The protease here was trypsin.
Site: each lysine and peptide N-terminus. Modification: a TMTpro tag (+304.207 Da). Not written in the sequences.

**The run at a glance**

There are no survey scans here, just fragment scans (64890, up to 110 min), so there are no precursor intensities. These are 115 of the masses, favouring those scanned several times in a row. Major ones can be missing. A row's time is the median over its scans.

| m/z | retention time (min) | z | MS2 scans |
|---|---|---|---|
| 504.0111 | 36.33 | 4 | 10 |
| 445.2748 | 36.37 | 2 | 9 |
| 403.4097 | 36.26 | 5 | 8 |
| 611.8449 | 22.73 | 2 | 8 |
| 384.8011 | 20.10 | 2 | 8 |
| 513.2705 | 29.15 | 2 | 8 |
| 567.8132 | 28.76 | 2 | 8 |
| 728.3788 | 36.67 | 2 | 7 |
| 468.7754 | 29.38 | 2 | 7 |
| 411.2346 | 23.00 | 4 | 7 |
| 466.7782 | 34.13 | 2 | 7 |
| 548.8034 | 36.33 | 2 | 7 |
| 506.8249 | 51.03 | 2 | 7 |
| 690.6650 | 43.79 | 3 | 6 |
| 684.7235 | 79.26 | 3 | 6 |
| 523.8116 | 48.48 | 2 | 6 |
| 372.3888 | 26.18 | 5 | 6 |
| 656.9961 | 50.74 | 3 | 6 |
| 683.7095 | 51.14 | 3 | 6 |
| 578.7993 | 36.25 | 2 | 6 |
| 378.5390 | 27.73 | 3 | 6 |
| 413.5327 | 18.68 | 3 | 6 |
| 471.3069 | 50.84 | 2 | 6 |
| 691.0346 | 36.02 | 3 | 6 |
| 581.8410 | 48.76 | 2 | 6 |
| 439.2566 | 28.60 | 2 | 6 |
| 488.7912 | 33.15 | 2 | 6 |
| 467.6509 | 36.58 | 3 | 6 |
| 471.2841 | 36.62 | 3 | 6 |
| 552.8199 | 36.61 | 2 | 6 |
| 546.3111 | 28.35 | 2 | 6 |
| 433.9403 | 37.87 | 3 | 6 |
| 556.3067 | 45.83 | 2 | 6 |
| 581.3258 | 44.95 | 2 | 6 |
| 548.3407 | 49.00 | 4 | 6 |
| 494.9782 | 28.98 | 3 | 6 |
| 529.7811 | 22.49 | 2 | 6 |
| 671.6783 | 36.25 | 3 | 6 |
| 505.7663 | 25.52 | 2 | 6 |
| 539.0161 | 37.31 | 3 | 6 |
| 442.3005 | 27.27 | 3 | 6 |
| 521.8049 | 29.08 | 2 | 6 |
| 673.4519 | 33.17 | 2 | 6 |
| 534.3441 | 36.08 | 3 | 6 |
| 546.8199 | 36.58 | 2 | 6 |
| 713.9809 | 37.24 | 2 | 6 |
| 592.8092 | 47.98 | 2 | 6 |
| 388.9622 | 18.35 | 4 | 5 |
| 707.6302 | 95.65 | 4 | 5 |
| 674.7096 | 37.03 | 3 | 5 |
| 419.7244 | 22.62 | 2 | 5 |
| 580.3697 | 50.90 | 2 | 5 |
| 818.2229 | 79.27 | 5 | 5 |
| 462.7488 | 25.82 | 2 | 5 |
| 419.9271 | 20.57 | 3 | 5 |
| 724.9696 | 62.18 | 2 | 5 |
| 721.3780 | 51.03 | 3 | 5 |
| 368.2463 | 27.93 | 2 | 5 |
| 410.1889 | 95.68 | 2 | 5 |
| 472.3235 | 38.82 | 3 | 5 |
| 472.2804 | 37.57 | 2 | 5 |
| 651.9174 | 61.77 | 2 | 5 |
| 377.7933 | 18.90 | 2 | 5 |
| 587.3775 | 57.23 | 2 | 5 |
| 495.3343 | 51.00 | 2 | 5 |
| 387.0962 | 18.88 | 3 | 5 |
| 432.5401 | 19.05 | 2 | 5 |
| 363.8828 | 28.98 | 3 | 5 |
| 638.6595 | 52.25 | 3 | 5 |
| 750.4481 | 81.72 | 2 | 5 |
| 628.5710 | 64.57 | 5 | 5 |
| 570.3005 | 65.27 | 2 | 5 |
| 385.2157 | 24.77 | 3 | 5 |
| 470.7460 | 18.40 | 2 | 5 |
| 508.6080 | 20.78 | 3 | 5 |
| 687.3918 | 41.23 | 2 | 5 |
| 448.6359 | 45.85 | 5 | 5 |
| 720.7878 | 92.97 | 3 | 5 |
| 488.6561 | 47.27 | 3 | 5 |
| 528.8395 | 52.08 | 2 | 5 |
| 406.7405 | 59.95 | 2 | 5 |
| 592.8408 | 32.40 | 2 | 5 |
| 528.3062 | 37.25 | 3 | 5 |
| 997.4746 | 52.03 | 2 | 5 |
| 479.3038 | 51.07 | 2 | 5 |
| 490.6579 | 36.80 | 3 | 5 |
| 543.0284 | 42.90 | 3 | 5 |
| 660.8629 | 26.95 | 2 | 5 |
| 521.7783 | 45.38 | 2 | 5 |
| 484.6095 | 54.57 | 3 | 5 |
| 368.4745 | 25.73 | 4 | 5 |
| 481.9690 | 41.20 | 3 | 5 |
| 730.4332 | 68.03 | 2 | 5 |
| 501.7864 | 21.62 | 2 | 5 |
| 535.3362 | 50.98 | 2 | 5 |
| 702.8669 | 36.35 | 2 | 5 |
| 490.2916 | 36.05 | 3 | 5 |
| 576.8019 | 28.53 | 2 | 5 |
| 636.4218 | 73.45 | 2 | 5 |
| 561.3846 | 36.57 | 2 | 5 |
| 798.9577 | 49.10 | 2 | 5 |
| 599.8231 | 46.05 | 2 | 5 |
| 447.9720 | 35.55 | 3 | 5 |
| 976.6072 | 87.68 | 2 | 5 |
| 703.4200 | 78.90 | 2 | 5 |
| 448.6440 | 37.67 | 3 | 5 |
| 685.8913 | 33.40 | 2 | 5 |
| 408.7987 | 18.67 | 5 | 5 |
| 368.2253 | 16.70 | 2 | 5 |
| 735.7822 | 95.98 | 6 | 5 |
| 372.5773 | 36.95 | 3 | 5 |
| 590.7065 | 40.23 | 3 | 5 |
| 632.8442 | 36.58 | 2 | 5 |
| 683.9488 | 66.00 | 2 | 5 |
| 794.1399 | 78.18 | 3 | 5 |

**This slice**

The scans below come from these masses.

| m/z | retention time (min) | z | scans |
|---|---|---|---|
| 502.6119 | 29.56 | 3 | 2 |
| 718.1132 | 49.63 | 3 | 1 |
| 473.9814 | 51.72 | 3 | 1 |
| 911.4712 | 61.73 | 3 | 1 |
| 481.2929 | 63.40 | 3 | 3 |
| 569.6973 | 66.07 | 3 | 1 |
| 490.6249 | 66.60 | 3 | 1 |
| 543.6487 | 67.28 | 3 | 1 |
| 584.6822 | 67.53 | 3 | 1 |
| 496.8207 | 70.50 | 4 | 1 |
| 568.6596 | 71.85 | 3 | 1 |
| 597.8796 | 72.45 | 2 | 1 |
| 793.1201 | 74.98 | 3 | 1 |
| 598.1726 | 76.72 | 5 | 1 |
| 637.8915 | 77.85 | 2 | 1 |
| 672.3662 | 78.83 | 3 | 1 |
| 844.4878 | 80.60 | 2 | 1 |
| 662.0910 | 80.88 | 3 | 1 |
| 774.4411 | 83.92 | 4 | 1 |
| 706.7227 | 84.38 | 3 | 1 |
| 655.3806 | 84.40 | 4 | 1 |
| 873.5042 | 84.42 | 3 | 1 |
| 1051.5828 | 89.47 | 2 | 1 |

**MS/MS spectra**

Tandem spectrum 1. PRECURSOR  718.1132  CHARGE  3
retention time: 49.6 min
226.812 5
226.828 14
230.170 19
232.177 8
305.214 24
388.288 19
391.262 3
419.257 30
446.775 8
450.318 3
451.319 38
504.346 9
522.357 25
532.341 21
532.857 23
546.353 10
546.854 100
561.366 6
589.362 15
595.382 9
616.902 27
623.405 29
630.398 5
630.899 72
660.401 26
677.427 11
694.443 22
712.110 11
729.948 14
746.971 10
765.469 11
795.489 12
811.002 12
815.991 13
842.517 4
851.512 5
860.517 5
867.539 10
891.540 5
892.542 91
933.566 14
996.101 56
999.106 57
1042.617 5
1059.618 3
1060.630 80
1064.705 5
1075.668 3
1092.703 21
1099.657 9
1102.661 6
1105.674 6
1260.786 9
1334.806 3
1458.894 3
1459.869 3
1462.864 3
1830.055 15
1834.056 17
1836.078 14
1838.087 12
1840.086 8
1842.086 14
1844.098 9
Peptide candidates:
- NLGAKPAPTATAK: 0.99
Peak annotations:
226.812 5 [?]
226.828 14 [?]
230.170 19 [?]
232.177 8 [?]
305.214 24 [tag ion]
388.288 19 [?]
391.262 3 [a1+]
419.257 30 [b1+]
446.775 8 [y6++]
450.318 3 [?]
451.319 38 [y1+]
504.346 9 [a2+]
522.357 25 [y2+]
532.341 21 [b2+]
532.857 23 [?]
546.353 10 [?]
546.854 100 [b5++]
561.366 6 [a3+]
589.362 15 [b3+]
595.382 9 [b6++]
616.902 27 [?]
623.405 29 [y3+]
630.398 5 [?]
630.899 72 [b7++]
660.401 26 [b4+]
677.427 11 [?]
694.443 22 [y4+]
712.110 11 [parent-H2O+++]
729.948 14 [b9++]
746.971 10 [y9++]
765.469 11 [b10++]
795.489 12 [y5+]
811.002 12 [y11++]
815.991 13 [b11++]
842.517 4 [?]
851.512 5 [b12++]
860.517 5 [?]
867.539 10 [y12++]
891.540 5 [?]
892.542 91 [y6+]
933.566 14 [?]
996.101 56 [?]
999.106 57 [?]
1042.617 5 [y8-H2O+]
1059.618 3 [?]
1060.630 80 [y8+]
1064.705 5 [a5+]
1075.668 3 [b5-NH3+]
1092.703 21 [b5+]
1099.657 9 [?]
1102.661 6 [?]
1105.674 6 [?]
1260.786 9 [b7+]
1334.806 3 [?]
1458.894 3 [b9+]
1459.869 3 [?]
1462.864 3 [?]
1830.055 15 [?]
1834.056 17 [?]
1836.078 14 [?]
1838.087 12 [?]
1840.086 8 [?]
1842.086 14 [?]
1844.098 9 [?]

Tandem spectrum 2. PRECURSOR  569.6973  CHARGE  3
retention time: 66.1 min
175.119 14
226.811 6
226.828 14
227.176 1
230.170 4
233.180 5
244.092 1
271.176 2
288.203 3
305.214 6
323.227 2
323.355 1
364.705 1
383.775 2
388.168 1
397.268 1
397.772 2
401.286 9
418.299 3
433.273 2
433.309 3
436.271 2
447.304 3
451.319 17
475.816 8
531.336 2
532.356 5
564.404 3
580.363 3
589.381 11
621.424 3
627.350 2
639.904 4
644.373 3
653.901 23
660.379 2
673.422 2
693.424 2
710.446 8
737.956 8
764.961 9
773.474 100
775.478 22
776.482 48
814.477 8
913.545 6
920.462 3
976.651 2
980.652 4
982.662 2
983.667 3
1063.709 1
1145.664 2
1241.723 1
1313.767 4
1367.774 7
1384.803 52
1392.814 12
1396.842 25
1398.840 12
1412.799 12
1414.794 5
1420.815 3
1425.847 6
Peptide candidates:
- GKVGINELLR: 0.99
Peak annotations:
175.119 14 [y1+]
226.811 6 [?]
226.828 14 [?]
227.176 1 [?]
230.170 4 [?]
233.180 5 [?]
244.092 1 [?]
271.176 2 [y2-NH3+]
288.203 3 [y2+]
305.214 6 [tag ion]
323.227 2 [?]
323.355 1 [?]
364.705 1 [?]
383.775 2 [?]
388.168 1 [?]
397.268 1 [?]
397.772 2 [b2++]
401.286 9 [y3+]
418.299 3 [?]
433.273 2 [?]
433.309 3 [?]
436.271 2 [?]
447.304 3 [b3++]
451.319 17 [?]
475.816 8 [b4++]
531.336 2 [?]
532.356 5 [b5++]
564.404 3 [?]
580.363 3 [?]
589.381 11 [b6++]
621.424 3 [?]
627.350 2 [y5-NH3+]
639.904 4 [?]
644.373 3 [y5+]
653.901 23 [b7++]
660.379 2 [?]
673.422 2 [y9++]
693.424 2 [?]
710.446 8 [b8++]
737.956 8 [?]
764.961 9 [?]
773.474 100 [?]
775.478 22 [?]
776.482 48 [?]
814.477 8 [y7+]
913.545 6 [y8+]
920.462 3 [?]
976.651 2 [?]
980.652 4 [?]
982.662 2 [?]
983.667 3 [?]
1063.709 1 [b5+]
1145.664 2 [?]
1241.723 1 [?]
1313.767 4 [?]
1367.774 7 [?]
1384.803 52 [?]
1392.814 12 [?]
1396.842 25 [?]
1398.840 12 [?]
1412.799 12 [?]
1414.794 5 [?]
1420.815 3 [?]
1425.847 6 [?]

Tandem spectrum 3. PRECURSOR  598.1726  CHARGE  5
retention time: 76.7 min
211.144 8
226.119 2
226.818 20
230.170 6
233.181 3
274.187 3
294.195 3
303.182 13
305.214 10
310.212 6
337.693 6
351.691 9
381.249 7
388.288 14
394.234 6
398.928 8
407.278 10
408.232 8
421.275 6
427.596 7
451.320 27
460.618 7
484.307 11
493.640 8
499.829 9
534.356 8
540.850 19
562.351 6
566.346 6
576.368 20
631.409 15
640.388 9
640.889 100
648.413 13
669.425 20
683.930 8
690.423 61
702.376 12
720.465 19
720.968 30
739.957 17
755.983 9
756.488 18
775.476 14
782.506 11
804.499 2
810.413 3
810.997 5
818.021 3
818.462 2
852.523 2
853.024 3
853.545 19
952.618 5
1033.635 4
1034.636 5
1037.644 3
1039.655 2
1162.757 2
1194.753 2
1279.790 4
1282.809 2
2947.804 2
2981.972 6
Peptide candidates:
- TKELAEVVAAATPVKDK: 0.99
Peak annotations:
211.144 8 [?]
226.119 2 [?]
226.818 20 [?]
230.170 6 [?]
233.181 3 [?]
274.187 3 [?]
294.195 3 [?]
303.182 13 [?]
305.214 10 [tag ion]
310.212 6 [?]
337.693 6 [?]
351.691 9 [?]
381.249 7 [?]
388.288 14 [?]
394.234 6 [?]
398.928 8 [y5+++]
407.278 10 [?]
408.232 8 [?]
421.275 6 [?]
427.596 7 [?]
451.320 27 [y1+]
460.618 7 [?]
484.307 11 [b3++]
493.640 8 [?]
499.829 9 [y3++]
534.356 8 [internal KE-CO]
540.850 19 [b4++]
562.351 6 [internal KE]
566.346 6 [y2+]
576.368 20 [b5++]
631.409 15 [?]
640.388 9 [?]
640.889 100 [b6++]
648.413 13 [y6++]
669.425 20 [?]
683.930 8 [y7++]
690.423 61 [b7++]
702.376 12 [?]
720.465 19 [?]
720.968 30 [?]
739.957 17 [b8++]
755.983 9 [?]
756.488 18 [?]
775.476 14 [b9++]
782.506 11 [?]
804.499 2 [y10++]
810.413 3 [?]
810.997 5 [b10++]
818.021 3 [?]
818.462 2 [?]
852.523 2 [?]
853.024 3 [?]
853.545 19 [?]
952.618 5 [?]
1033.635 4 [?]
1034.636 5 [?]
1037.644 3 [?]
1039.655 2 [?]
1162.757 2 [?]
1194.753 2 [?]
1279.790 4 [?]
1282.809 2 [?]
2947.804 2 [?]
2981.972 6 [?]

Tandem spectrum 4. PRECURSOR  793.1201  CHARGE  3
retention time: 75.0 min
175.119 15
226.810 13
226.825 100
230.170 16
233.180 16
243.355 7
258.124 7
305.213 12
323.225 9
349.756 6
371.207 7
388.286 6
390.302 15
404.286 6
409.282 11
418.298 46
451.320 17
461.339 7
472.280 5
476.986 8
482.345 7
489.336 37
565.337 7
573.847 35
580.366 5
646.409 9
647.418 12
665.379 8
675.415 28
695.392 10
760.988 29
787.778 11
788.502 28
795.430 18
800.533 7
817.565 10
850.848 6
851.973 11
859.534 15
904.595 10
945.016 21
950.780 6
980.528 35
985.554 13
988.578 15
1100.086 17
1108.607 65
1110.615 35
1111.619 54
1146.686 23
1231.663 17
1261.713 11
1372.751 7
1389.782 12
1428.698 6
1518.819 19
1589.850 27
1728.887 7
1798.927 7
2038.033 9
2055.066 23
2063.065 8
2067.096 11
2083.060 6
Peptide candidates:
- LAWLAEQDQNSPIKR: 0.99
Peak annotations:
175.119 15 [y1+]
226.810 13 [?]
226.825 100 [?]
230.170 16 [?]
233.180 16 [?]
243.355 7 [?]
258.124 7 [internal AW]
305.213 12 [tag ion]
323.225 9 [?]
349.756 6 [?]
371.207 7 [internal AWL]
388.286 6 [?]
390.302 15 [a1+]
404.286 6 [?]
409.282 11 [y4++]
418.298 46 [b1+]
451.320 17 [?]
461.339 7 [a2+]
472.280 5 [?]
476.986 8 [?]
482.345 7 [?]
489.336 37 [b2+]
565.337 7 [y7-NH3++]
573.847 35 [y7++]
580.366 5 [?]
646.409 9 [?]
647.418 12 [a3+]
665.379 8 [?]
675.415 28 [b3+]
695.392 10 [y9++]
760.988 29 [?]
787.778 11 [?]
788.502 28 [b4+]
795.430 18 [y11++]
800.533 7 [y4-NH3+]
817.565 10 [y4+]
850.848 6 [?]
851.973 11 [y12++]
859.534 15 [b5+]
904.595 10 [y5+]
945.016 21 [y13++]
950.780 6 [?]
980.528 35 [y14++]
985.554 13 [?]
988.578 15 [b6+]
1100.086 17 [?]
1108.607 65 [?]
1110.615 35 [?]
1111.619 54 [?]
1146.686 23 [y7+]
1231.663 17 [b8+]
1261.713 11 [y8+]
1372.751 7 [y9-NH3+]
1389.782 12 [y9+]
1428.698 6 [?]
1518.819 19 [y10+]
1589.850 27 [y11+]
1728.887 7 [?]
1798.927 7 [?]
2038.033 9 [?]
2055.066 23 [?]
2063.065 8 [?]
2067.096 11 [?]
2083.060 6 [?]

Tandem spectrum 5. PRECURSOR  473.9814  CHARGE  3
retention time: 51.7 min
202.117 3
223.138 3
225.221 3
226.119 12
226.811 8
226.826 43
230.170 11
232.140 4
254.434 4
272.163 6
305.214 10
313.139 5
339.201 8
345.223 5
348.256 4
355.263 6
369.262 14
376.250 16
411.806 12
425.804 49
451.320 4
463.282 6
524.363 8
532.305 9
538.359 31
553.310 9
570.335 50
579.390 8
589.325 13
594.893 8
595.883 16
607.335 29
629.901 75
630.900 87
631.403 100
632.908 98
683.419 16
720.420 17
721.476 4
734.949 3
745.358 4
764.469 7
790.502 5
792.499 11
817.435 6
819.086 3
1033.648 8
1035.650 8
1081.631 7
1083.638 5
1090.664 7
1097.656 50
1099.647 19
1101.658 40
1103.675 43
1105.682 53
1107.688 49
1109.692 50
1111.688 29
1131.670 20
Peptide candidates:
- KIPQIGR: 0.45
- KIPQLGR: 0.45
The I/L forms fit the peaks equally well.
Peak annotations (first sequence):
202.117 3 [?]
223.138 3 [?]
225.221 3 [?]
226.119 12 [?]
226.811 8 [?]
226.826 43 [?]
230.170 11 [?]
232.140 4 [y2+]
254.434 4 [?]
272.163 6 [?]
305.214 10 [tag ion]
313.139 5 [?]
339.201 8 [?]
345.223 5 [y3+]
348.256 4 [?]
355.263 6 [?]
369.262 14 [b1++]
376.250 16 [?]
411.806 12 [?]
425.804 49 [b2++]
451.320 4 [?]
463.282 6 [?]
524.363 8 [?]
532.305 9 [?]
538.359 31 [b4++]
553.310 9 [y5-NH3+]
570.335 50 [y5+]
579.390 8 [?]
589.325 13 [?]
594.893 8 [?]
595.883 16 [?]
607.335 29 [?]
629.901 75 [?]
630.900 87 [?]
631.403 100 [?]
632.908 98 [?]
683.419 16 [y6+]
720.420 17 [?]
721.476 4 [?]
734.949 3 [?]
745.358 4 [?]
764.469 7 [?]
790.502 5 [?]
792.499 11 [?]
817.435 6 [?]
819.086 3 [?]
1033.648 8 [?]
1035.650 8 [?]
1081.631 7 [?]
1083.638 5 [?]
1090.664 7 [?]
1097.656 50 [?]
1099.647 19 [?]
1101.658 40 [?]
1103.675 43 [?]
1105.682 53 [?]
1107.688 49 [?]
1109.692 50 [?]
1111.688 29 [?]
1131.670 20 [?]

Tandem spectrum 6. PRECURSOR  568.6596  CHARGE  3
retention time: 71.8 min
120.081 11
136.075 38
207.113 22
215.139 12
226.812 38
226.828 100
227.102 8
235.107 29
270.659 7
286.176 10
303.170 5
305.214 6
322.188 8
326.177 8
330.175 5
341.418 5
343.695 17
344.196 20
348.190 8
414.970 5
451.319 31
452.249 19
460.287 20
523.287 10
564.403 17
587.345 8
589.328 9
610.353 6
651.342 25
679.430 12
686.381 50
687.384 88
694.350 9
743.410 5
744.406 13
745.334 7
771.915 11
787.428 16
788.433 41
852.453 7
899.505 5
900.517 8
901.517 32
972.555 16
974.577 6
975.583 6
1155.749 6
Peptide candidates:
- M[Oxidation]AQLNFDLK: 0.90
Peak annotations:
120.081 11 [imm F]
136.075 38 [?]
207.113 22 [?]
215.139 12 [?]
226.812 38 [?]
226.828 100 [?]
227.102 8 [?]
235.107 29 [?]
270.659 7 [?]
286.176 10 [?]
303.170 5 [?]
305.214 6 [tag ion]
322.188 8 [?]
326.177 8 [?]
330.175 5 [?]
341.418 5 [?]
343.695 17 [?]
344.196 20 [?]
348.190 8 [?]
414.970 5 [?]
451.319 31 [y1+]
452.249 19 [b1+]
460.287 20 [?]
523.287 10 [b2+]
564.403 17 [y2+]
587.345 8 [b3-CH4SO+]
589.328 9 [?]
610.353 6 [?]
651.342 25 [b3+]
679.430 12 [y3+]
686.381 50 [?]
687.384 88 [?]
694.350 9 [?]
743.410 5 [?]
744.406 13 [?]
745.334 7 [?]
771.915 11 [?]
787.428 16 [?]
788.433 41 [?]
852.453 7 [?]
899.505 5 [?]
900.517 8 [?]
901.517 32 [?]
972.555 16 [?]
974.577 6 [?]
975.583 6 [?]
1155.749 6 [?]

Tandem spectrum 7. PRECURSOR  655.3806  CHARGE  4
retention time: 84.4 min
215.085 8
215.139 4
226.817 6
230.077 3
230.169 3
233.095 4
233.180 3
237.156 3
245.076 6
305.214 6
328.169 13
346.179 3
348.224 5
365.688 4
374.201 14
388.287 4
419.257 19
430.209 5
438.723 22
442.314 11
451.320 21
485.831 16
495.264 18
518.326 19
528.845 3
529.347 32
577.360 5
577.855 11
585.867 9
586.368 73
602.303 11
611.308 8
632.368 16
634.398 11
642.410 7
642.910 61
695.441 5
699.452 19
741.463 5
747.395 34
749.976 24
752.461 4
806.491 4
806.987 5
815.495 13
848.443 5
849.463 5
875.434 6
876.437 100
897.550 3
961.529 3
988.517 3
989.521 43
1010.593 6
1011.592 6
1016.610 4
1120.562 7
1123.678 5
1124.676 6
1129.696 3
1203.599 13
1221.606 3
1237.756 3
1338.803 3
Peptide candidates:
- NVNDELMTLLNSSKK: 0.99
Peak annotations:
215.085 8 [internal MT-H2O]
215.139 4 [internal TL]
226.817 6 [?]
230.077 3 [internal ND]
230.169 3 [?]
233.095 4 [internal MT]
233.180 3 [?]
237.156 3 [?]
245.076 6 [internal DE]
305.214 6 [tag ion]
328.169 13 [internal LMT-H2O]
346.179 3 [internal LMT]
348.224 5 [?]
365.688 4 [?]
374.201 14 [?]
388.287 4 [?]
419.257 19 [b1+]
430.209 5 [?]
438.723 22 [?]
442.314 11 [y2++]
451.320 21 [y1+]
485.831 16 [y3++]
495.264 18 [?]
518.326 19 [b2+]
528.845 3 [?]
529.347 32 [y4++]
577.360 5 [y5-H2O++]
577.855 11 [y5-NH3++]
585.867 9 [?]
586.368 73 [y5++]
602.303 11 [?]
611.308 8 [?]
632.368 16 [b3+]
634.398 11 [y6-NH3++]
642.410 7 [?]
642.910 61 [y6++]
695.441 5 [?]
699.452 19 [y7++]
741.463 5 [y8-NH3++]
747.395 34 [b4+]
749.976 24 [y8++]
752.461 4 [?]
806.491 4 [y9-H2O++]
806.987 5 [y9-NH3++]
815.495 13 [y9++]
848.443 5 [a5+]
849.463 5 [?]
875.434 6 [?]
876.437 100 [b5+]
897.550 3 [?]
961.529 3 [a6+]
988.517 3 [?]
989.521 43 [b6+]
1010.593 6 [?]
1011.592 6 [?]
1016.610 4 [?]
1120.562 7 [b7+]
1123.678 5 [?]
1124.676 6 [?]
1129.696 3 [?]
1203.599 13 [b8-H2O+]
1221.606 3 [b8+]
1237.756 3 [?]
1338.803 3 [?]

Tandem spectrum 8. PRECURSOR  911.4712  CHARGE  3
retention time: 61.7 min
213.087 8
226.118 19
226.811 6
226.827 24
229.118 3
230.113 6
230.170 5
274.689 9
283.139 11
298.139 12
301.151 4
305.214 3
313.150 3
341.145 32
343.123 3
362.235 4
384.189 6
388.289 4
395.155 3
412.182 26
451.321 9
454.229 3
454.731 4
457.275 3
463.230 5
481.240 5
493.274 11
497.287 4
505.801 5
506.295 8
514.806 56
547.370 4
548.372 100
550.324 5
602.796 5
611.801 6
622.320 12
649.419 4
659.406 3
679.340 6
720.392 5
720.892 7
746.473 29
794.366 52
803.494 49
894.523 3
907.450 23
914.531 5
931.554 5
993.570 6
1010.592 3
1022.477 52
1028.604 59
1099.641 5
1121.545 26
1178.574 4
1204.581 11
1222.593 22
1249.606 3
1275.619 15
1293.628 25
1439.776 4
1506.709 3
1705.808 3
Peptide candidates:
- GMEGDIDVTAPDQAPQGPTPK: 0.99
Peak annotations:
213.087 8 [internal PD]
226.118 19 [internal PQ]
226.811 6 [?]
226.827 24 [?]
229.118 3 [internal DI]
230.113 6 [?]
230.170 5 [?]
274.689 9 [y2++]
283.139 11 [internal PQG]
298.139 12 [?]
301.151 4 [?]
305.214 3 [tag ion]
313.150 3 [?]
341.145 32 [internal PDQ]
343.123 3 [?]
362.235 4 [b1+]
384.189 6 [internal QGPT]
388.289 4 [?]
395.155 3 [?]
412.182 26 [internal APDQ]
451.321 9 [y1+]
454.229 3 [?]
454.731 4 [?]
457.275 3 [y6-H2O++]
463.230 5 [?]
481.240 5 [internal PQGPT]
493.274 11 [b2+]
497.287 4 [?]
505.801 5 [y7-H2O++]
506.295 8 [y7-NH3++]
514.806 56 [y7++]
547.370 4 [?]
548.372 100 [y2+]
550.324 5 [y8++]
602.796 5 [?]
611.801 6 [?]
622.320 12 [b3+]
649.419 4 [y3+]
659.406 3 [?]
679.340 6 [b4+]
720.392 5 [y11++]
720.892 7 [y11++ 13C]
746.473 29 [y4+]
794.366 52 [b5+]
803.494 49 [y5+]
894.523 3 [?]
907.450 23 [b6+]
914.531 5 [y6-NH3+]
931.554 5 [y6+]
993.570 6 [?]
1010.592 3 [y7-H2O+]
1022.477 52 [b7+]
1028.604 59 [y7+]
1099.641 5 [y8+]
1121.545 26 [b8+]
1178.574 4 [?]
1204.581 11 [b9-H2O+]
1222.593 22 [b9+]
1249.606 3 [?]
1275.619 15 [b10-H2O+]
1293.628 25 [b10+]
1439.776 4 [y11+]
1506.709 3 [?]
1705.808 3 [?]

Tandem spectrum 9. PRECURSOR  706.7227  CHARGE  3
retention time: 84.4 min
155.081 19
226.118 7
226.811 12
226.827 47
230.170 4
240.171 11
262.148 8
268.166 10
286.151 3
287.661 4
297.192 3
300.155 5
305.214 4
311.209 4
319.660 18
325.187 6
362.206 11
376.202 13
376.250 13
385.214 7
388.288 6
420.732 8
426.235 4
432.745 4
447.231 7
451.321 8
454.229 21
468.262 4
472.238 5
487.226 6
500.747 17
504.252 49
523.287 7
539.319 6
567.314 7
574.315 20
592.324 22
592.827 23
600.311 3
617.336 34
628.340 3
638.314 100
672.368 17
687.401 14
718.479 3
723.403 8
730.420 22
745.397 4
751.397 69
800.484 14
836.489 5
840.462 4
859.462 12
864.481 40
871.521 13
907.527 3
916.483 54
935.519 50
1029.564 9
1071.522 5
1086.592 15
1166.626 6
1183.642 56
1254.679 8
Peptide candidates:
- AM[Oxidation]DLLAPGIGEIIGGSQR: 0.99
Peak annotations:
155.081 19 [internal PG]
226.118 7 [internal APG]
226.811 12 [?]
226.827 47 [?]
230.170 4 [?]
240.171 11 [?]
262.148 8 [?]
268.166 10 [internal PGI]
286.151 3 [y2-NH3+]
287.661 4 [?]
297.192 3 [?]
300.155 5 [internal IGE]
305.214 4 [tag ion]
311.209 4 [?]
319.660 18 [?]
325.187 6 [internal PGIG]
362.206 11 [?]
376.202 13 [?]
376.250 13 [b1+]
385.214 7 [?]
388.288 6 [?]
420.732 8 [?]
426.235 4 [?]
432.745 4 [?]
447.231 7 [y4+]
451.321 8 [?]
454.229 21 [internal PGIGE]
468.262 4 [?]
472.238 5 [?]
487.226 6 [y5-NH3+]
500.747 17 [?]
504.252 49 [y5+]
523.287 7 [b2+]
539.319 6 [?]
567.314 7 [internal PGIGEI]
574.315 20 [b3-CH4SO+]
592.324 22 [y12++]
592.827 23 [y12++ 13C]
600.311 3 [y6-NH3+]
617.336 34 [y6+]
628.340 3 [?]
638.314 100 [b3+]
672.368 17 [?]
687.401 14 [b4-CH4SO+]
718.479 3 [?]
723.403 8 [a4+]
730.420 22 [y7+]
745.397 4 [?]
751.397 69 [b4+]
800.484 14 [b5-CH4SO+]
836.489 5 [a5+]
840.462 4 [?]
859.462 12 [y8+]
864.481 40 [b5+]
871.521 13 [b6-CH4SO+]
907.527 3 [a6+]
916.483 54 [y9+]
935.519 50 [b6+]
1029.564 9 [y10+]
1071.522 5 [?]
1086.592 15 [y11+]
1166.626 6 [y12-NH3+]
1183.642 56 [y12+]
1254.679 8 [y13+]

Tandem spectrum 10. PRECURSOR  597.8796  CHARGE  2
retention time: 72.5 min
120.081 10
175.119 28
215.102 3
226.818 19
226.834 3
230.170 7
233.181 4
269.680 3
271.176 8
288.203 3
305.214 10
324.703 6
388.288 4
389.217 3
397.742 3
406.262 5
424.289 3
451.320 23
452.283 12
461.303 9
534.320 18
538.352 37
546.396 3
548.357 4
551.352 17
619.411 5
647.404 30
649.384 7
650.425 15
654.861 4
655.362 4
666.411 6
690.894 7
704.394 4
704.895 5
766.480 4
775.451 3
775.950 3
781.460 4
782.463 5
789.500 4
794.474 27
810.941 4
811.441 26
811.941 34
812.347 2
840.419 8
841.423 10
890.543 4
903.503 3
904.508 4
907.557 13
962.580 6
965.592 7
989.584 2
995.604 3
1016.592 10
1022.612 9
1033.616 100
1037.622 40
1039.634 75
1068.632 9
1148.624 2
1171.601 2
Peptide candidates:
- TQIFIIR: 0.99
Peak annotations:
120.081 10 [imm F]
175.119 28 [y1+]
215.102 3 [?]
226.818 19 [?]
226.834 3 [?]
230.170 7 [?]
233.181 4 [?]
269.680 3 [?]
271.176 8 [y2-NH3+]
288.203 3 [y2+]
305.214 10 [tag ion]
324.703 6 [?]
388.288 4 [?]
389.217 3 [internal QIF]
397.742 3 [?]
406.262 5 [b1+]
424.289 3 [?]
451.320 23 [?]
452.283 12 [?]
461.303 9 [?]
534.320 18 [b2+]
538.352 37 [?]
546.396 3 [?]
548.357 4 [y4+]
551.352 17 [?]
619.411 5 [a3+]
647.404 30 [b3+]
649.384 7 [?]
650.425 15 [?]
654.861 4 [?]
655.362 4 [?]
666.411 6 [?]
690.894 7 [?]
704.394 4 [?]
704.895 5 [?]
766.480 4 [a4+]
775.451 3 [?]
775.950 3 [?]
781.460 4 [?]
782.463 5 [?]
789.500 4 [y6+]
794.474 27 [b4+]
810.941 4 [?]
811.441 26 [?]
811.941 34 [?]
812.347 2 [?]
840.419 8 [?]
841.423 10 [?]
890.543 4 [?]
903.503 3 [?]
904.508 4 [?]
907.557 13 [b5+]
962.580 6 [?]
965.592 7 [?]
989.584 2 [?]
995.604 3 [?]
1016.592 10 [?]
1022.612 9 [?]
1033.616 100 [?]
1037.622 40 [?]
1039.634 75 [?]
1068.632 9 [?]
1148.624 2 [?]
1171.601 2 [?]

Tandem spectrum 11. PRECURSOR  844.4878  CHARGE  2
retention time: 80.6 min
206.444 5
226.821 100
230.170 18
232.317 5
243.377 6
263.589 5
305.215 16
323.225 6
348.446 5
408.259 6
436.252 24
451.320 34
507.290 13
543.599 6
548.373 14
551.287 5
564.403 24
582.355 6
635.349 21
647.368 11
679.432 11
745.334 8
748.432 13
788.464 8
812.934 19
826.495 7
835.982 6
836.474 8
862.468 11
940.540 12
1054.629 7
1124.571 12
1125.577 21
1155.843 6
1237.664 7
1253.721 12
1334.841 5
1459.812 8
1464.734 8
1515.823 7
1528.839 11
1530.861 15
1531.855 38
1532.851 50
Relative to scan 6, the neutral mass is about 16.00 Da lighter. The peaks in common include that scan's y1+, y2+ and y3+. Shifted by that mass: scan 6's b1+ to 436.252, b2+ to 507.290, b3+ to 635.349.
Peptide candidates:
- MAQLNFDLK: 0.99
Peak annotations:
206.444 5 [?]
226.821 100 [?]
230.170 18 [?]
232.317 5 [?]
243.377 6 [?]
263.589 5 [?]
305.215 16 [tag ion]
323.225 6 [?]
348.446 5 [?]
408.259 6 [a1+]
436.252 24 [b1+]
451.320 34 [y1+]
507.290 13 [b2+]
543.599 6 [?]
548.373 14 [?]
551.287 5 [?]
564.403 24 [y2+]
582.355 6 [?]
635.349 21 [b3+]
647.368 11 [?]
679.432 11 [y3+]
745.334 8 [?]
748.432 13 [b4+]
788.464 8 [?]
812.934 19 [?]
826.495 7 [y4+]
835.982 6 [parent-NH3++]
836.474 8 [?]
862.468 11 [b5+]
940.540 12 [y5+]
1054.629 7 [?]
1124.571 12 [b7+]
1125.577 21 [?]
1155.843 6 [?]
1237.664 7 [b8+]
1253.721 12 [?]
1334.841 5 [?]
1459.812 8 [?]
1464.734 8 [?]
1515.823 7 [?]
1528.839 11 [?]
1530.861 15 [?]
1531.855 38 [?]
1532.851 50 [?]

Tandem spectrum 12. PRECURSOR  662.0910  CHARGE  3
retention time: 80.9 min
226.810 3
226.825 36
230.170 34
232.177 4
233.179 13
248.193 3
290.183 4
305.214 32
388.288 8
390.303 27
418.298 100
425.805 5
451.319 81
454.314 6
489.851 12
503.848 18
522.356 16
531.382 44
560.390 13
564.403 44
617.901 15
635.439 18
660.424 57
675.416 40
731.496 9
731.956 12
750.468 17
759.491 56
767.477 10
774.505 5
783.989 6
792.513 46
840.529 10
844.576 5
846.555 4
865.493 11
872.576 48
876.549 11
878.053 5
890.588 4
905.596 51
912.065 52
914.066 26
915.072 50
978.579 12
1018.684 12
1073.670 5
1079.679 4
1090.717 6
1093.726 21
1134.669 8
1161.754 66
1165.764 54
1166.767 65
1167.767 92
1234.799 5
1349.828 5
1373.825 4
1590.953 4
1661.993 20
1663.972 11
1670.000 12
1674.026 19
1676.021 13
Peptide candidates:
- LKGVLN[Deamidated]DLAK: 0.99
Peak annotations:
226.810 3 [?]
226.825 36 [?]
230.170 34 [?]
232.177 4 [?]
233.179 13 [?]
248.193 3 [?]
290.183 4 [?]
305.214 32 [tag ion]
388.288 8 [?]
390.303 27 [a1+]
418.298 100 [b1+]
425.805 5 [b2++]
451.319 81 [y1+]
454.314 6 [b3++]
489.851 12 [?]
503.848 18 [b4++]
522.356 16 [y2+]
531.382 44 [?]
560.390 13 [b5++]
564.403 44 [?]
617.901 15 [b6++]
635.439 18 [y3+]
660.424 57 [?]
675.416 40 [b7++]
731.496 9 [?]
731.956 12 [b8++]
750.468 17 [y4+]
759.491 56 [?]
767.477 10 [b9++]
774.505 5 [?]
783.989 6 [y9++]
792.513 46 [?]
840.529 10 [?]
844.576 5 [?]
846.555 4 [?]
865.493 11 [y5+]
872.576 48 [?]
876.549 11 [?]
878.053 5 [?]
890.588 4 [b3-NH3+]
905.596 51 [?]
912.065 52 [?]
914.066 26 [?]
915.072 50 [?]
978.579 12 [y6+]
1018.684 12 [?]
1073.670 5 [?]
1079.679 4 [?]
1090.717 6 [?]
1093.726 21 [?]
1134.669 8 [y8+]
1161.754 66 [?]
1165.764 54 [?]
1166.767 65 [?]
1167.767 92 [?]
1234.799 5 [b6+]
1349.828 5 [b7+]
1373.825 4 [?]
1590.953 4 [?]
1661.993 20 [?]
1663.972 11 [?]
1670.000 12 [?]
1674.026 19 [?]
1676.021 13 [?]

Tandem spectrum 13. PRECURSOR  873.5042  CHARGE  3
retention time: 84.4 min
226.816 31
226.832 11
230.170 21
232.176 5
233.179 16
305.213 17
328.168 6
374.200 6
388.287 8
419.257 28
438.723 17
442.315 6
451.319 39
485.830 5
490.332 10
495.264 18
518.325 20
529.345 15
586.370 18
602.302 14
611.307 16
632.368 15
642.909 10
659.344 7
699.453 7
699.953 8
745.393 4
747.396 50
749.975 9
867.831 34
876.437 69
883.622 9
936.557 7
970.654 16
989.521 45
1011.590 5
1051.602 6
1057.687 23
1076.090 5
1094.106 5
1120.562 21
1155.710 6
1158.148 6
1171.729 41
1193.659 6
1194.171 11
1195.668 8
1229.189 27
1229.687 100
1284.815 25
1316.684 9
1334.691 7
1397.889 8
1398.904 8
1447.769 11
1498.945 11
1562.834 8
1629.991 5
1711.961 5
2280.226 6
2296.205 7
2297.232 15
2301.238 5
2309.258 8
Same neutral mass as scan 7, in a different charge state and at about the same time. Recurring here: that scan's y1+, y2++, y3++, y4++, y5++, y6++, y7++ and y8++.
Peptide candidates:
- NVNDELMTLLNSSKK: 0.99
Peak annotations:
226.816 31 [?]
226.832 11 [?]
230.170 21 [?]
232.176 5 [?]
233.179 16 [?]
305.213 17 [tag ion]
328.168 6 [?]
374.200 6 [?]
388.287 8 [?]
419.257 28 [b1+]
438.723 17 [?]
442.315 6 [y2++]
451.319 39 [y1+]
485.830 5 [y3++]
490.332 10 [a2+]
495.264 18 [?]
518.325 20 [b2+]
529.345 15 [y4++]
586.370 18 [y5++]
602.302 14 [?]
611.307 16 [?]
632.368 15 [b3+]
642.909 10 [y6++]
659.344 7 [?]
699.453 7 [y7++]
699.953 8 [y7++ 13C]
745.393 4 [?]
747.396 50 [b4+]
749.975 9 [y8++]
867.831 34 [parent-NH3+++]
876.437 69 [b5+]
883.622 9 [y2+]
936.557 7 [y11++]
970.654 16 [y3+]
989.521 45 [b6+]
1011.590 5 [?]
1051.602 6 [?]
1057.687 23 [y4+]
1076.090 5 [b14-NH3++]
1094.106 5 [?]
1120.562 21 [b7+]
1155.710 6 [?]
1158.148 6 [?]
1171.729 41 [y5+]
1193.659 6 [?]
1194.171 11 [?]
1195.668 8 [?]
1229.189 27 [?]
1229.687 100 [?]
1284.815 25 [y6+]
1316.684 9 [b9-H2O+]
1334.691 7 [b9+]
1397.889 8 [y7+]
1398.904 8 [y7+ 13C]
1447.769 11 [b10+]
1498.945 11 [y8+]
1562.834 8 [?]
1629.991 5 [y9+]
1711.961 5 [?]
2280.226 6 [?]
2296.205 7 [?]
2297.232 15 [?]
2301.238 5 [?]
2309.258 8 [?]

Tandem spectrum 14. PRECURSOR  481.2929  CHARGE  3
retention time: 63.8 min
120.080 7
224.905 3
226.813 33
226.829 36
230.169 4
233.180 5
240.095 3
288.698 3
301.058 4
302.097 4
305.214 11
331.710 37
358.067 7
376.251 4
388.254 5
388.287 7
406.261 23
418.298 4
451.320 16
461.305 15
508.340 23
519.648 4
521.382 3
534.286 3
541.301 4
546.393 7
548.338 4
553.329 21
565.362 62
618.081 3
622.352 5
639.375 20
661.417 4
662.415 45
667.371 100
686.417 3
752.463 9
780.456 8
Peptide candidates:
- TFNIPGGK: 0.99
Peak annotations:
120.080 7 [imm F]
224.905 3 [?]
226.813 33 [?]
226.829 36 [?]
230.169 4 [?]
233.180 5 [?]
240.095 3 [?]
288.698 3 [?]
301.058 4 [?]
302.097 4 [?]
305.214 11 [tag ion]
331.710 37 [y4++]
358.067 7 [?]
376.251 4 [?]
388.254 5 [y5++]
388.287 7 [?]
406.261 23 [b1+]
418.298 4 [?]
451.320 16 [y1+]
461.305 15 [?]
508.340 23 [y2+]
519.648 4 [?]
521.382 3 [?]
534.286 3 [?]
541.301 4 [?]
546.393 7 [?]
548.338 4 [y3-NH3+]
553.329 21 [b2+]
565.362 62 [y3+]
618.081 3 [?]
622.352 5 [?]
639.375 20 [a3+]
661.417 4 [?]
662.415 45 [y4+]
667.371 100 [b3+]
686.417 3 [?]
752.463 9 [a4+]
780.456 8 [b4+]

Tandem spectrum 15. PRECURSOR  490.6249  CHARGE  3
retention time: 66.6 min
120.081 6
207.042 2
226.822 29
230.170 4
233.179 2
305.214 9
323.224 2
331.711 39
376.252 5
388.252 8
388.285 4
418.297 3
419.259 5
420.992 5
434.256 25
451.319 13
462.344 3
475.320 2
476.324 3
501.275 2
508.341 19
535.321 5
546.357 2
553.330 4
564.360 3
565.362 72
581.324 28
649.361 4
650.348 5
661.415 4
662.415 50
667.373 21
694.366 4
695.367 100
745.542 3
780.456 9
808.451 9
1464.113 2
Relative to scan 14, the neutral mass is about 28.00 Da heavier. The peaks in common include scan 14's y1+, y2+, y3+, y4+, y4++ and y5++. Shifted by that mass: scan 14's b1+ to 434.256, b2+ to 581.324, b3+ to 695.367, b4+ to 808.451.
Peptide candidates:
- T[Formyl]FNIPGGK: 0.85
- other: 0.15
Peak annotations:
120.081 6 [imm F]
207.042 2 [?]
226.822 29 [?]
230.170 4 [?]
233.179 2 [?]
305.214 9 [tag ion]
323.224 2 [?]
331.711 39 [y4++]
376.252 5 [?]
388.252 8 [y5++]
388.285 4 [?]
418.297 3 [?]
419.259 5 [?]
420.992 5 [?]
434.256 25 [b1+]
451.319 13 [y1+]
462.344 3 [?]
475.320 2 [?]
476.324 3 [?]
501.275 2 [?]
508.341 19 [y2+]
535.321 5 [?]
546.357 2 [?]
553.330 4 [a2+]
564.360 3 [?]
565.362 72 [y3+]
581.324 28 [b2+]
649.361 4 [?]
650.348 5 [?]
661.415 4 [?]
662.415 50 [y4+]
667.373 21 [a3+]
694.366 4 [?]
695.367 100 [b3+]
745.542 3 [?]
780.456 9 [a4+]
808.451 9 [b4+]
1464.113 2 [?]

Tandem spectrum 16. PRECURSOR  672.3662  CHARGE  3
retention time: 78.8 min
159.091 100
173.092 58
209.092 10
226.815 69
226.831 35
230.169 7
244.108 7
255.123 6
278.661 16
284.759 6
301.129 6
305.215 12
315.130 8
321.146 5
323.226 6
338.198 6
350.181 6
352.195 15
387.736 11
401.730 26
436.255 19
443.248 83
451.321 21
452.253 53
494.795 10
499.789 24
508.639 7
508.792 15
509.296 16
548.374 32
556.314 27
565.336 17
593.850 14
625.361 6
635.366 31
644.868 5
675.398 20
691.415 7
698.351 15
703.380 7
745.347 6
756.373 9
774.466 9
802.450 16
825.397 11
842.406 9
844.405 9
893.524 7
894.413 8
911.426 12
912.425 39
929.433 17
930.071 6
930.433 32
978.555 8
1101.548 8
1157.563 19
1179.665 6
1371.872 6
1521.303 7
Peptide candidates:
- NHFVTILGTIQGEQPG: 0.99
Peak annotations:
159.091 100 [?]
173.092 58 [y2+]
209.092 10 [?]
226.815 69 [?]
226.831 35 [?]
230.169 7 [?]
244.108 7 [?]
255.123 6 [?]
278.661 16 [b2++]
284.759 6 [?]
301.129 6 [?]
305.215 12 [tag ion]
315.130 8 [internal QGE]
321.146 5 [?]
323.226 6 [?]
338.198 6 [?]
350.181 6 [?]
352.195 15 [b3++]
387.736 11 [?]
401.730 26 [b4++]
436.255 19 [?]
443.248 83 [b5-H2O++]
451.321 21 [?]
452.253 53 [b5++]
494.795 10 [?]
499.789 24 [b6-H2O++]
508.639 7 [?]
508.792 15 [b6++]
509.296 16 [b6++ 13C]
548.374 32 [?]
556.314 27 [b2+]
565.336 17 [b7++]
593.850 14 [b8++]
625.361 6 [?]
635.366 31 [b9-H2O++]
644.868 5 [?]
675.398 20 [?]
691.415 7 [?]
698.351 15 [?]
703.380 7 [b3+]
745.347 6 [?]
756.373 9 [?]
774.466 9 [?]
802.450 16 [b4+]
825.397 11 [?]
842.406 9 [?]
844.405 9 [?]
893.524 7 [?]
894.413 8 [?]
911.426 12 [?]
912.425 39 [?]
929.433 17 [?]
930.071 6 [?]
930.433 32 [?]
978.555 8 [?]
1101.548 8 [?]
1157.563 19 [?]
1179.665 6 [?]
1371.872 6 [?]
1521.303 7 [?]

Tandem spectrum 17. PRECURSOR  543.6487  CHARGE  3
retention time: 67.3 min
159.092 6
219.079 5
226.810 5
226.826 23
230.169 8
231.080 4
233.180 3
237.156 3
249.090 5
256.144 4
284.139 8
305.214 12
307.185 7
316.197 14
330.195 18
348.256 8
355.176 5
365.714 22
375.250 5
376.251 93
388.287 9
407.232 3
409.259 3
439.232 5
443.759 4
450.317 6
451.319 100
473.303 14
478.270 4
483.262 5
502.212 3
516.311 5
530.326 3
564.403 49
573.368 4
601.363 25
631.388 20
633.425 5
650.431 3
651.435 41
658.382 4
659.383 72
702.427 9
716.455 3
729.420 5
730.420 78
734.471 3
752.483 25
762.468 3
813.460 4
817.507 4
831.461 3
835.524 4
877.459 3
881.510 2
Peptide candidates:
- APWAM[Oxidation]TSLK: 0.99
Peak annotations:
159.092 6 [imm W]
219.079 5 [internal AM[Oxidation]]
226.810 5 [?]
226.826 23 [?]
230.169 8 [?]
231.080 4 [internal M[Oxidation]T-H2O]
233.180 3 [?]
237.156 3 [?]
249.090 5 [internal M[Oxidation]T]
256.144 4 [internal PW-CO]
284.139 8 [internal PW]
305.214 12 [tag ion]
307.185 7 [?]
316.197 14 [?]
330.195 18 [?]
348.256 8 [a1+]
355.176 5 [internal PWA]
365.714 22 [?]
375.250 5 [?]
376.251 93 [b1+]
388.287 9 [?]
407.232 3 [?]
409.259 3 [?]
439.232 5 [?]
443.759 4 [?]
450.317 6 [?]
451.319 100 [y1+]
473.303 14 [b2+]
478.270 4 [?]
483.262 5 [?]
502.212 3 [internal PWAM[Oxidation]]
516.311 5 [?]
530.326 3 [?]
564.403 49 [y2+]
573.368 4 [?]
601.363 25 [?]
631.388 20 [a3+]
633.425 5 [y3-H2O+]
650.431 3 [?]
651.435 41 [y3+]
658.382 4 [?]
659.383 72 [b3+]
702.427 9 [a4+]
716.455 3 [?]
729.420 5 [?]
730.420 78 [b4+]
734.471 3 [y4-H2O+]
752.483 25 [y4+]
762.468 3 [?]
813.460 4 [b5-CH4SO+]
817.507 4 [?]
831.461 3 [?]
835.524 4 [y5-CH4SO+]
877.459 3 [b5+]
881.510 2 [y5-H2O+]

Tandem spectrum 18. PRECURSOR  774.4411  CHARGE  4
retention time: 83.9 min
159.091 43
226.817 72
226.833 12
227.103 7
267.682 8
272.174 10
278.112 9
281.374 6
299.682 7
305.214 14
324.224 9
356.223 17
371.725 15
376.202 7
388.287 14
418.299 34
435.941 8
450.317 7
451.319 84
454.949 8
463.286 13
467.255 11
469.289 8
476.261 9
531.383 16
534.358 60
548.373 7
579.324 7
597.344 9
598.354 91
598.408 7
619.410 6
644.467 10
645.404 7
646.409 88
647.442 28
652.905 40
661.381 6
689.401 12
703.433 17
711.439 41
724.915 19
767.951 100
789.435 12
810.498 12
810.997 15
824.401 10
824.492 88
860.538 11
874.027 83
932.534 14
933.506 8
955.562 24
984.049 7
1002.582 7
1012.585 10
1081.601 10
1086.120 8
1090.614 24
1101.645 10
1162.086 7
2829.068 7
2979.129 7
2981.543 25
Peptide candidates:
- ILDPEKTEIVYNSSWIM[Oxidation]K: 0.99
Peak annotations:
159.091 43 [imm W]
226.817 72 [?]
226.833 12 [?]
227.103 7 [internal PE]
267.682 8 [y2-CH4SO++]
272.174 10 [?]
278.112 9 [internal YN]
281.374 6 [?]
299.682 7 [y2++]
305.214 14 [tag ion]
324.224 9 [y3-CH4SO++]
356.223 17 [y3++]
371.725 15 [?]
376.202 7 [?]
388.287 14 [?]
418.299 34 [b1+]
435.941 8 [?]
450.317 7 [?]
451.319 84 [y1+]
454.949 8 [?]
463.286 13 [?]
467.255 11 [?]
469.289 8 [?]
476.261 9 [?]
531.383 16 [b2+]
534.358 60 [y2-CH4SO+]
548.373 7 [?]
579.324 7 [?]
597.344 9 [?]
598.354 91 [y2+]
598.408 7 [?]
619.410 6 [?]
644.467 10 [?]
645.404 7 [?]
646.409 88 [b3+]
647.442 28 [y3-CH4SO+]
652.905 40 [b6++]
661.381 6 [?]
689.401 12 [?]
703.433 17 [b7++]
711.439 41 [y3+]
724.915 19 [?]
767.951 100 [b8++]
789.435 12 [?]
810.498 12 [?]
810.997 15 [?]
824.401 10 [?]
824.492 88 [b9++]
860.538 11 [?]
874.027 83 [b10++]
932.534 14 [?]
933.506 8 [?]
955.562 24 [b11++]
984.049 7 [?]
1002.582 7 [internal PEKTEI]
1012.585 10 [b12++]
1081.601 10 [?]
1086.120 8 [?]
1090.614 24 [b14-H2O++]
1101.645 10 [?]
1162.086 7 [?]
2829.068 7 [?]
2979.129 7 [?]
2981.543 25 [?]

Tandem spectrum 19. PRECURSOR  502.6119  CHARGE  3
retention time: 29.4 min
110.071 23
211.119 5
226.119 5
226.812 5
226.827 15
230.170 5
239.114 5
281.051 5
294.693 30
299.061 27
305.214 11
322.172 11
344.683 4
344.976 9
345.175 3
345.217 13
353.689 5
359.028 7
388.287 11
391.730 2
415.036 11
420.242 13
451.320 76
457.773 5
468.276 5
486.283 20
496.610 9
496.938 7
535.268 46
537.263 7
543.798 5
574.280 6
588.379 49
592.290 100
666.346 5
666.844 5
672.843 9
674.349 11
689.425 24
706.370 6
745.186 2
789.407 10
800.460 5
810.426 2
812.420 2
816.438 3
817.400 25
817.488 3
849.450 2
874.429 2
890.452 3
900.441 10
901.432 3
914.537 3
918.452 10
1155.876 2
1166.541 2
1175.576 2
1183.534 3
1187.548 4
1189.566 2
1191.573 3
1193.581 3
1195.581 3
Peptide candidates:
- DDGPQTHK: 0.99
Peak annotations:
110.071 23 [imm H]
211.119 5 [internal TH-CO]
226.119 5 [internal PQ]
226.812 5 [?]
226.827 15 [?]
230.170 5 [?]
239.114 5 [internal TH]
281.051 5 [?]
294.693 30 [y2++]
299.061 27 [?]
305.214 11 [tag ion]
322.172 11 [?]
344.683 4 [?]
344.976 9 [?]
345.175 3 [?]
345.217 13 [y3++]
353.689 5 [?]
359.028 7 [?]
388.287 11 [?]
391.730 2 [?]
415.036 11 [?]
420.242 13 [b1+]
451.320 76 [y1+]
457.773 5 [y5++]
468.276 5 [?]
486.283 20 [y6++]
496.610 9 [parent-H2O+++]
496.938 7 [parent-NH3+++]
535.268 46 [b2+]
537.263 7 [?]
543.798 5 [y7++]
574.280 6 [b3-H2O+]
588.379 49 [y2+]
592.290 100 [b3+]
666.346 5 [?]
666.844 5 [?]
672.843 9 [?]
674.349 11 [?]
689.425 24 [y3+]
706.370 6 [?]
745.186 2 [?]
789.407 10 [a5+]
800.460 5 [y4-NH3+]
810.426 2 [?]
812.420 2 [?]
816.438 3 [?]
817.400 25 [b5+]
817.488 3 [y4+]
849.450 2 [?]
874.429 2 [?]
890.452 3 [a6+]
900.441 10 [b6-H2O+]
901.432 3 [?]
914.537 3 [y5+]
918.452 10 [b6+]
1155.876 2 [?]
1166.541 2 [?]
1175.576 2 [?]
1183.534 3 [?]
1187.548 4 [?]
1189.566 2 [?]
1191.573 3 [?]
1193.581 3 [?]
1195.581 3 [?]

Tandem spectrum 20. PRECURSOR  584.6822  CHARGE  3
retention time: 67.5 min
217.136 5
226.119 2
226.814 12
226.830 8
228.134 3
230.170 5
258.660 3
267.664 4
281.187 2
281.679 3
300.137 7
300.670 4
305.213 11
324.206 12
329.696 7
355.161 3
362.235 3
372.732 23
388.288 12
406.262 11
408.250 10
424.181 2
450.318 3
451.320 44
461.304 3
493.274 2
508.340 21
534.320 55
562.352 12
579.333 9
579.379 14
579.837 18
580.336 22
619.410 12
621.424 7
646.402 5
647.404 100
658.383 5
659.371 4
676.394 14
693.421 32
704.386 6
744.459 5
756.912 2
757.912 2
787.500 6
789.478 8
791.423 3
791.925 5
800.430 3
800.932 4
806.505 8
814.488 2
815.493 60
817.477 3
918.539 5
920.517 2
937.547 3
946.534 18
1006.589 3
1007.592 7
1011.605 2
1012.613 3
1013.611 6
Peptide candidates:
- TQLPAMLNQK: 0.99
Peak annotations:
217.136 5 [?]
226.119 2 [?]
226.814 12 [?]
226.830 8 [?]
228.134 3 [internal LN]
230.170 5 [?]
258.660 3 [?]
267.664 4 [?]
281.187 2 [?]
281.679 3 [y2-NH3++]
300.137 7 [internal PAM]
300.670 4 [?]
305.213 11 [tag ion]
324.206 12 [?]
329.696 7 [?]
355.161 3 [?]
362.235 3 [?]
372.732 23 [?]
388.288 12 [?]
406.262 11 [b1+]
408.250 10 [?]
424.181 2 [?]
450.318 3 [?]
451.320 44 [y1+]
461.304 3 [?]
493.274 2 [?]
508.340 21 [?]
534.320 55 [b2+]
562.352 12 [y2-NH3+]
579.333 9 [?]
579.379 14 [y2+]
579.837 18 [?]
580.336 22 [?]
619.410 12 [a3+]
621.424 7 [?]
646.402 5 [?]
647.404 100 [b3+]
658.383 5 [?]
659.371 4 [?]
676.394 14 [y3-NH3+]
693.421 32 [y3+]
704.386 6 [?]
744.459 5 [b4+]
756.912 2 [?]
757.912 2 [?]
787.500 6 [a5+]
789.478 8 [y4-NH3+]
791.423 3 [?]
791.925 5 [?]
800.430 3 [?]
800.932 4 [?]
806.505 8 [y4+]
814.488 2 [?]
815.493 60 [b5+]
817.477 3 [?]
918.539 5 [a6+]
920.517 2 [y5-NH3+]
937.547 3 [y5+]
946.534 18 [b6+]
1006.589 3 [?]
1007.592 7 [?]
1011.605 2 [?]
1012.613 3 [?]
1013.611 6 [?]

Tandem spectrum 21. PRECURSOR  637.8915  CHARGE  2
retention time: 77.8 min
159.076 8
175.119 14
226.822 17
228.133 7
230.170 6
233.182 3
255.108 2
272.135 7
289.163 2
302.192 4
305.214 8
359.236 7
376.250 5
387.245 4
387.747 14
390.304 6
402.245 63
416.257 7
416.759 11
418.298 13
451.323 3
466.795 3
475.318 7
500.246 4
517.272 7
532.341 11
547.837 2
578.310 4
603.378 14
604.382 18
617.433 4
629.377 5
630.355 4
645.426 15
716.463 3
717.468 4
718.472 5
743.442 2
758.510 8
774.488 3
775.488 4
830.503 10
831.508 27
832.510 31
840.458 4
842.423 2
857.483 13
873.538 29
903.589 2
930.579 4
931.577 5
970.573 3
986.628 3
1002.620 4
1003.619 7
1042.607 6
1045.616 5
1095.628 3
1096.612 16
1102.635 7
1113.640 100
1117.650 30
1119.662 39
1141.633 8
Peptide candidates:
- INLLDLNR: 0.99
Peak annotations:
159.076 8 [?]
175.119 14 [y1+]
226.822 17 [?]
228.133 7 [?]
230.170 6 [?]
233.182 3 [?]
255.108 2 [?]
272.135 7 [y2-NH3+]
289.163 2 [y2+]
302.192 4 [?]
305.214 8 [tag ion]
359.236 7 [?]
376.250 5 [?]
387.245 4 [?]
387.747 14 [?]
390.304 6 [a1+]
402.245 63 [y3+]
416.257 7 [?]
416.759 11 [?]
418.298 13 [b1+]
451.323 3 [?]
466.795 3 [?]
475.318 7 [?]
500.246 4 [y4-NH3+]
517.272 7 [y4+]
532.341 11 [b2+]
547.837 2 [?]
578.310 4 [?]
603.378 14 [?]
604.382 18 [?]
617.433 4 [a3+]
629.377 5 [parent-NH3++]
630.355 4 [y5+]
645.426 15 [b3+]
716.463 3 [?]
717.468 4 [?]
718.472 5 [?]
743.442 2 [y6+]
758.510 8 [b4+]
774.488 3 [?]
775.488 4 [?]
830.503 10 [?]
831.508 27 [?]
832.510 31 [?]
840.458 4 [y7-NH3+]
842.423 2 [?]
857.483 13 [y7+]
873.538 29 [b5+]
903.589 2 [?]
930.579 4 [?]
931.577 5 [?]
970.573 3 [?]
986.628 3 [b6+]
1002.620 4 [?]
1003.619 7 [?]
1042.607 6 [?]
1045.616 5 [?]
1095.628 3 [?]
1096.612 16 [?]
1102.635 7 [?]
1113.640 100 [?]
1117.650 30 [?]
1119.662 39 [?]
1141.633 8 [?]

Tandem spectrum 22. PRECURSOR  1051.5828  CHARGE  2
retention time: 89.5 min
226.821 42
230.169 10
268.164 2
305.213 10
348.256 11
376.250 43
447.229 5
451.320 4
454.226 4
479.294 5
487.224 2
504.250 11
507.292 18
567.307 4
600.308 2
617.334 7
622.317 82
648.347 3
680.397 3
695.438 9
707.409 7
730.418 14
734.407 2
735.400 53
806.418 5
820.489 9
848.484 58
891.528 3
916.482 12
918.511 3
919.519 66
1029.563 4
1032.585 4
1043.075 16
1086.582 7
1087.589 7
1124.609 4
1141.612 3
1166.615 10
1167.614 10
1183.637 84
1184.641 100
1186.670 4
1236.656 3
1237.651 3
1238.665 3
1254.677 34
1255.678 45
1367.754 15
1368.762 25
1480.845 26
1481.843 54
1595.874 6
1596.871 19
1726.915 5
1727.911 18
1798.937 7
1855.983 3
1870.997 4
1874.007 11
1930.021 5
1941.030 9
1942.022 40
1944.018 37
Against scan 9, this peptide measures about 16.00 Da lighter. The peaks in common include scan 9's y5+, y6+, y7+, y9+, y10+, y11+, y12+ and y13+. Shifted by that mass: that scan's b2+ to 507.292, b3+ to 622.317, b4+ to 735.400, b5+ to 848.484, b6+ to 919.519.
Peptide candidates:
- AMDLLAPGIGEIIGGSQR: 0.99
Peak annotations:
226.821 42 [?]
230.169 10 [?]
268.164 2 [internal PGI]
305.213 10 [tag ion]
348.256 11 [a1+]
376.250 43 [b1+]
447.229 5 [y4+]
451.320 4 [?]
454.226 4 [internal PGIGE]
479.294 5 [a2+]
487.224 2 [y5-NH3+]
504.250 11 [y5+]
507.292 18 [b2+]
567.307 4 [?]
600.308 2 [y6-NH3+]
617.334 7 [y6+]
622.317 82 [b3+]
648.347 3 [?]
680.397 3 [?]
695.438 9 [?]
707.409 7 [a4+]
730.418 14 [y7+]
734.407 2 [?]
735.400 53 [b4+]
806.418 5 [?]
820.489 9 [a5+]
848.484 58 [b5+]
891.528 3 [a6+]
916.482 12 [y9+]
918.511 3 [?]
919.519 66 [b6+]
1029.563 4 [y10+]
1032.585 4 [?]
1043.075 16 [parent-NH3++]
1086.582 7 [y11+]
1087.589 7 [y11+ 13C]
1124.609 4 [?]
1141.612 3 [?]
1166.615 10 [y12-NH3+]
1167.614 10 [y12-NH3+ 13C]
1183.637 84 [y12+]
1184.641 100 [y12+ 13C]
1186.670 4 [b9+]
1236.656 3 [y13-H2O+]
1237.651 3 [y13-NH3+]
1238.665 3 [y13-NH3+ 13C]
1254.677 34 [y13+]
1255.678 45 [y13+ 13C]
1367.754 15 [y14+]
1368.762 25 [?]
1480.845 26 [y15+]
1481.843 54 [?]
1595.874 6 [y16+]
1596.871 19 [?]
1726.915 5 [y17+]
1727.911 18 [?]
1798.937 7 [?]
1855.983 3 [?]
1870.997 4 [?]
1874.007 11 [?]
1930.021 5 [?]
1941.030 9 [?]
1942.022 40 [?]
1944.018 37 [?]
Another precursor seems to contribute: DLDGTILATGFPFK/2 at m/z 1052.10, with y1+ 451.320, b3+ 648.347, y3+ 695.438, b5+ 806.418, b7+ 1032.585

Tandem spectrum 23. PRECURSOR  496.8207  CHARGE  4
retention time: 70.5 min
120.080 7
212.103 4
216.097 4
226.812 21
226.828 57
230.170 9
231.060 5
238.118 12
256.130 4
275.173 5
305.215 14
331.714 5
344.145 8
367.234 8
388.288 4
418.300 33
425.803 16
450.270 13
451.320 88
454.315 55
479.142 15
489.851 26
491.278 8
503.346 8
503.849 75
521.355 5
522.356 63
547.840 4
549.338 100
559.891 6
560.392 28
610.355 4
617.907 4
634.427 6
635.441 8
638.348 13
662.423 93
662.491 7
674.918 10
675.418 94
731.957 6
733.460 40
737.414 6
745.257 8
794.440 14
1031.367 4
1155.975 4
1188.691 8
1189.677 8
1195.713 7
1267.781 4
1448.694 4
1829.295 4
The same neutral mass as scan 12, at another charge, but 10 min earlier. The peaks in common include that scan's b4++, b5++, b6++, b7++, b8++, y1+, y2+ and y3+.
Peptide candidates:
- LKGVLN[Deamidated]DLAK: 0.98
Peak annotations:
120.080 7 [?]
212.103 4 [?]
216.097 4 [?]
226.812 21 [?]
226.828 57 [?]
230.170 9 [?]
231.060 5 [internal N[Deamidated]D]
238.118 12 [?]
256.130 4 [?]
275.173 5 [?]
305.215 14 [tag ion]
331.714 5 [?]
344.145 8 [internal LN[Deamidated]D]
367.234 8 [?]
388.288 4 [?]
418.300 33 [b1+]
425.803 16 [b2++]
450.270 13 [?]
451.320 88 [y1+]
454.315 55 [b3++]
479.142 15 [?]
489.851 26 [?]
491.278 8 [?]
503.346 8 [?]
503.849 75 [b4++]
521.355 5 [?]
522.356 63 [y2+]
547.840 4 [?]
549.338 100 [?]
559.891 6 [?]
560.392 28 [b5++]
610.355 4 [?]
617.907 4 [b6++]
634.427 6 [?]
635.441 8 [y3+]
638.348 13 [?]
662.423 93 [?]
662.491 7 [?]
674.918 10 [?]
675.418 94 [b7++]
731.957 6 [b8++]
733.460 40 [?]
737.414 6 [?]
745.257 8 [?]
794.440 14 [?]
1031.367 4 [?]
1155.975 4 [?]
1188.691 8 [?]
1189.677 8 [?]
1195.713 7 [?]
1267.781 4 [?]
1448.694 4 [?]
1829.295 4 [?]

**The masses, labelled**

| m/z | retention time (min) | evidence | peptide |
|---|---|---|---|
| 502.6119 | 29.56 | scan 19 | DDGPQTHK |
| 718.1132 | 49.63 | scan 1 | NLGAKPAPTATAK |
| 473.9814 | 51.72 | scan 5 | KIPQIGR (I or L uncertain) |
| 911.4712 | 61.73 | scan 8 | GMEGDIDVTAPDQAPQGPTPK |
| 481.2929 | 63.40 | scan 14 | TFNIPGGK |
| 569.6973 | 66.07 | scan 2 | GKVGINELLR |
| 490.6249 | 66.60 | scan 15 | T[Formyl]FNIPGGK |
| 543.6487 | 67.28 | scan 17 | APWAM[Oxidation]TSLK |
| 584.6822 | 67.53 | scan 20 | TQLPAMLNQK |
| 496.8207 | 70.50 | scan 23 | LKGVLN[Deamidated]DLAK |
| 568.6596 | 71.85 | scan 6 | M[Oxidation]AQLNFDLK |
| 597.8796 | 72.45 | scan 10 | TQIFIIR |
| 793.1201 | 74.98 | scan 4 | LAWLAEQDQNSPIKR |
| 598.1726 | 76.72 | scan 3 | TKELAEVVAAATPVKDK |
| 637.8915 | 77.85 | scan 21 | INLLDLNR |
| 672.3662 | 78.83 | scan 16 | NHFVTILGTIQGEQPG |
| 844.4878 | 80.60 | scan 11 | MAQLNFDLK |
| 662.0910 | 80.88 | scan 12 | LKGVLN[Deamidated]DLAK |
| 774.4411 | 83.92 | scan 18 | ILDPEKTEIVYNSSWIM[Oxidation]K |
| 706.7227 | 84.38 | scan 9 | AM[Oxidation]DLLAPGIGEIIGGSQR |
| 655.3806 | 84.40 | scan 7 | NVNDELMTLLNSSKK |
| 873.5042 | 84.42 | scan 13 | NVNDELMTLLNSSKK |
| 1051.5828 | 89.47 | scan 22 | AMDLLAPGIGEIIGGSQR |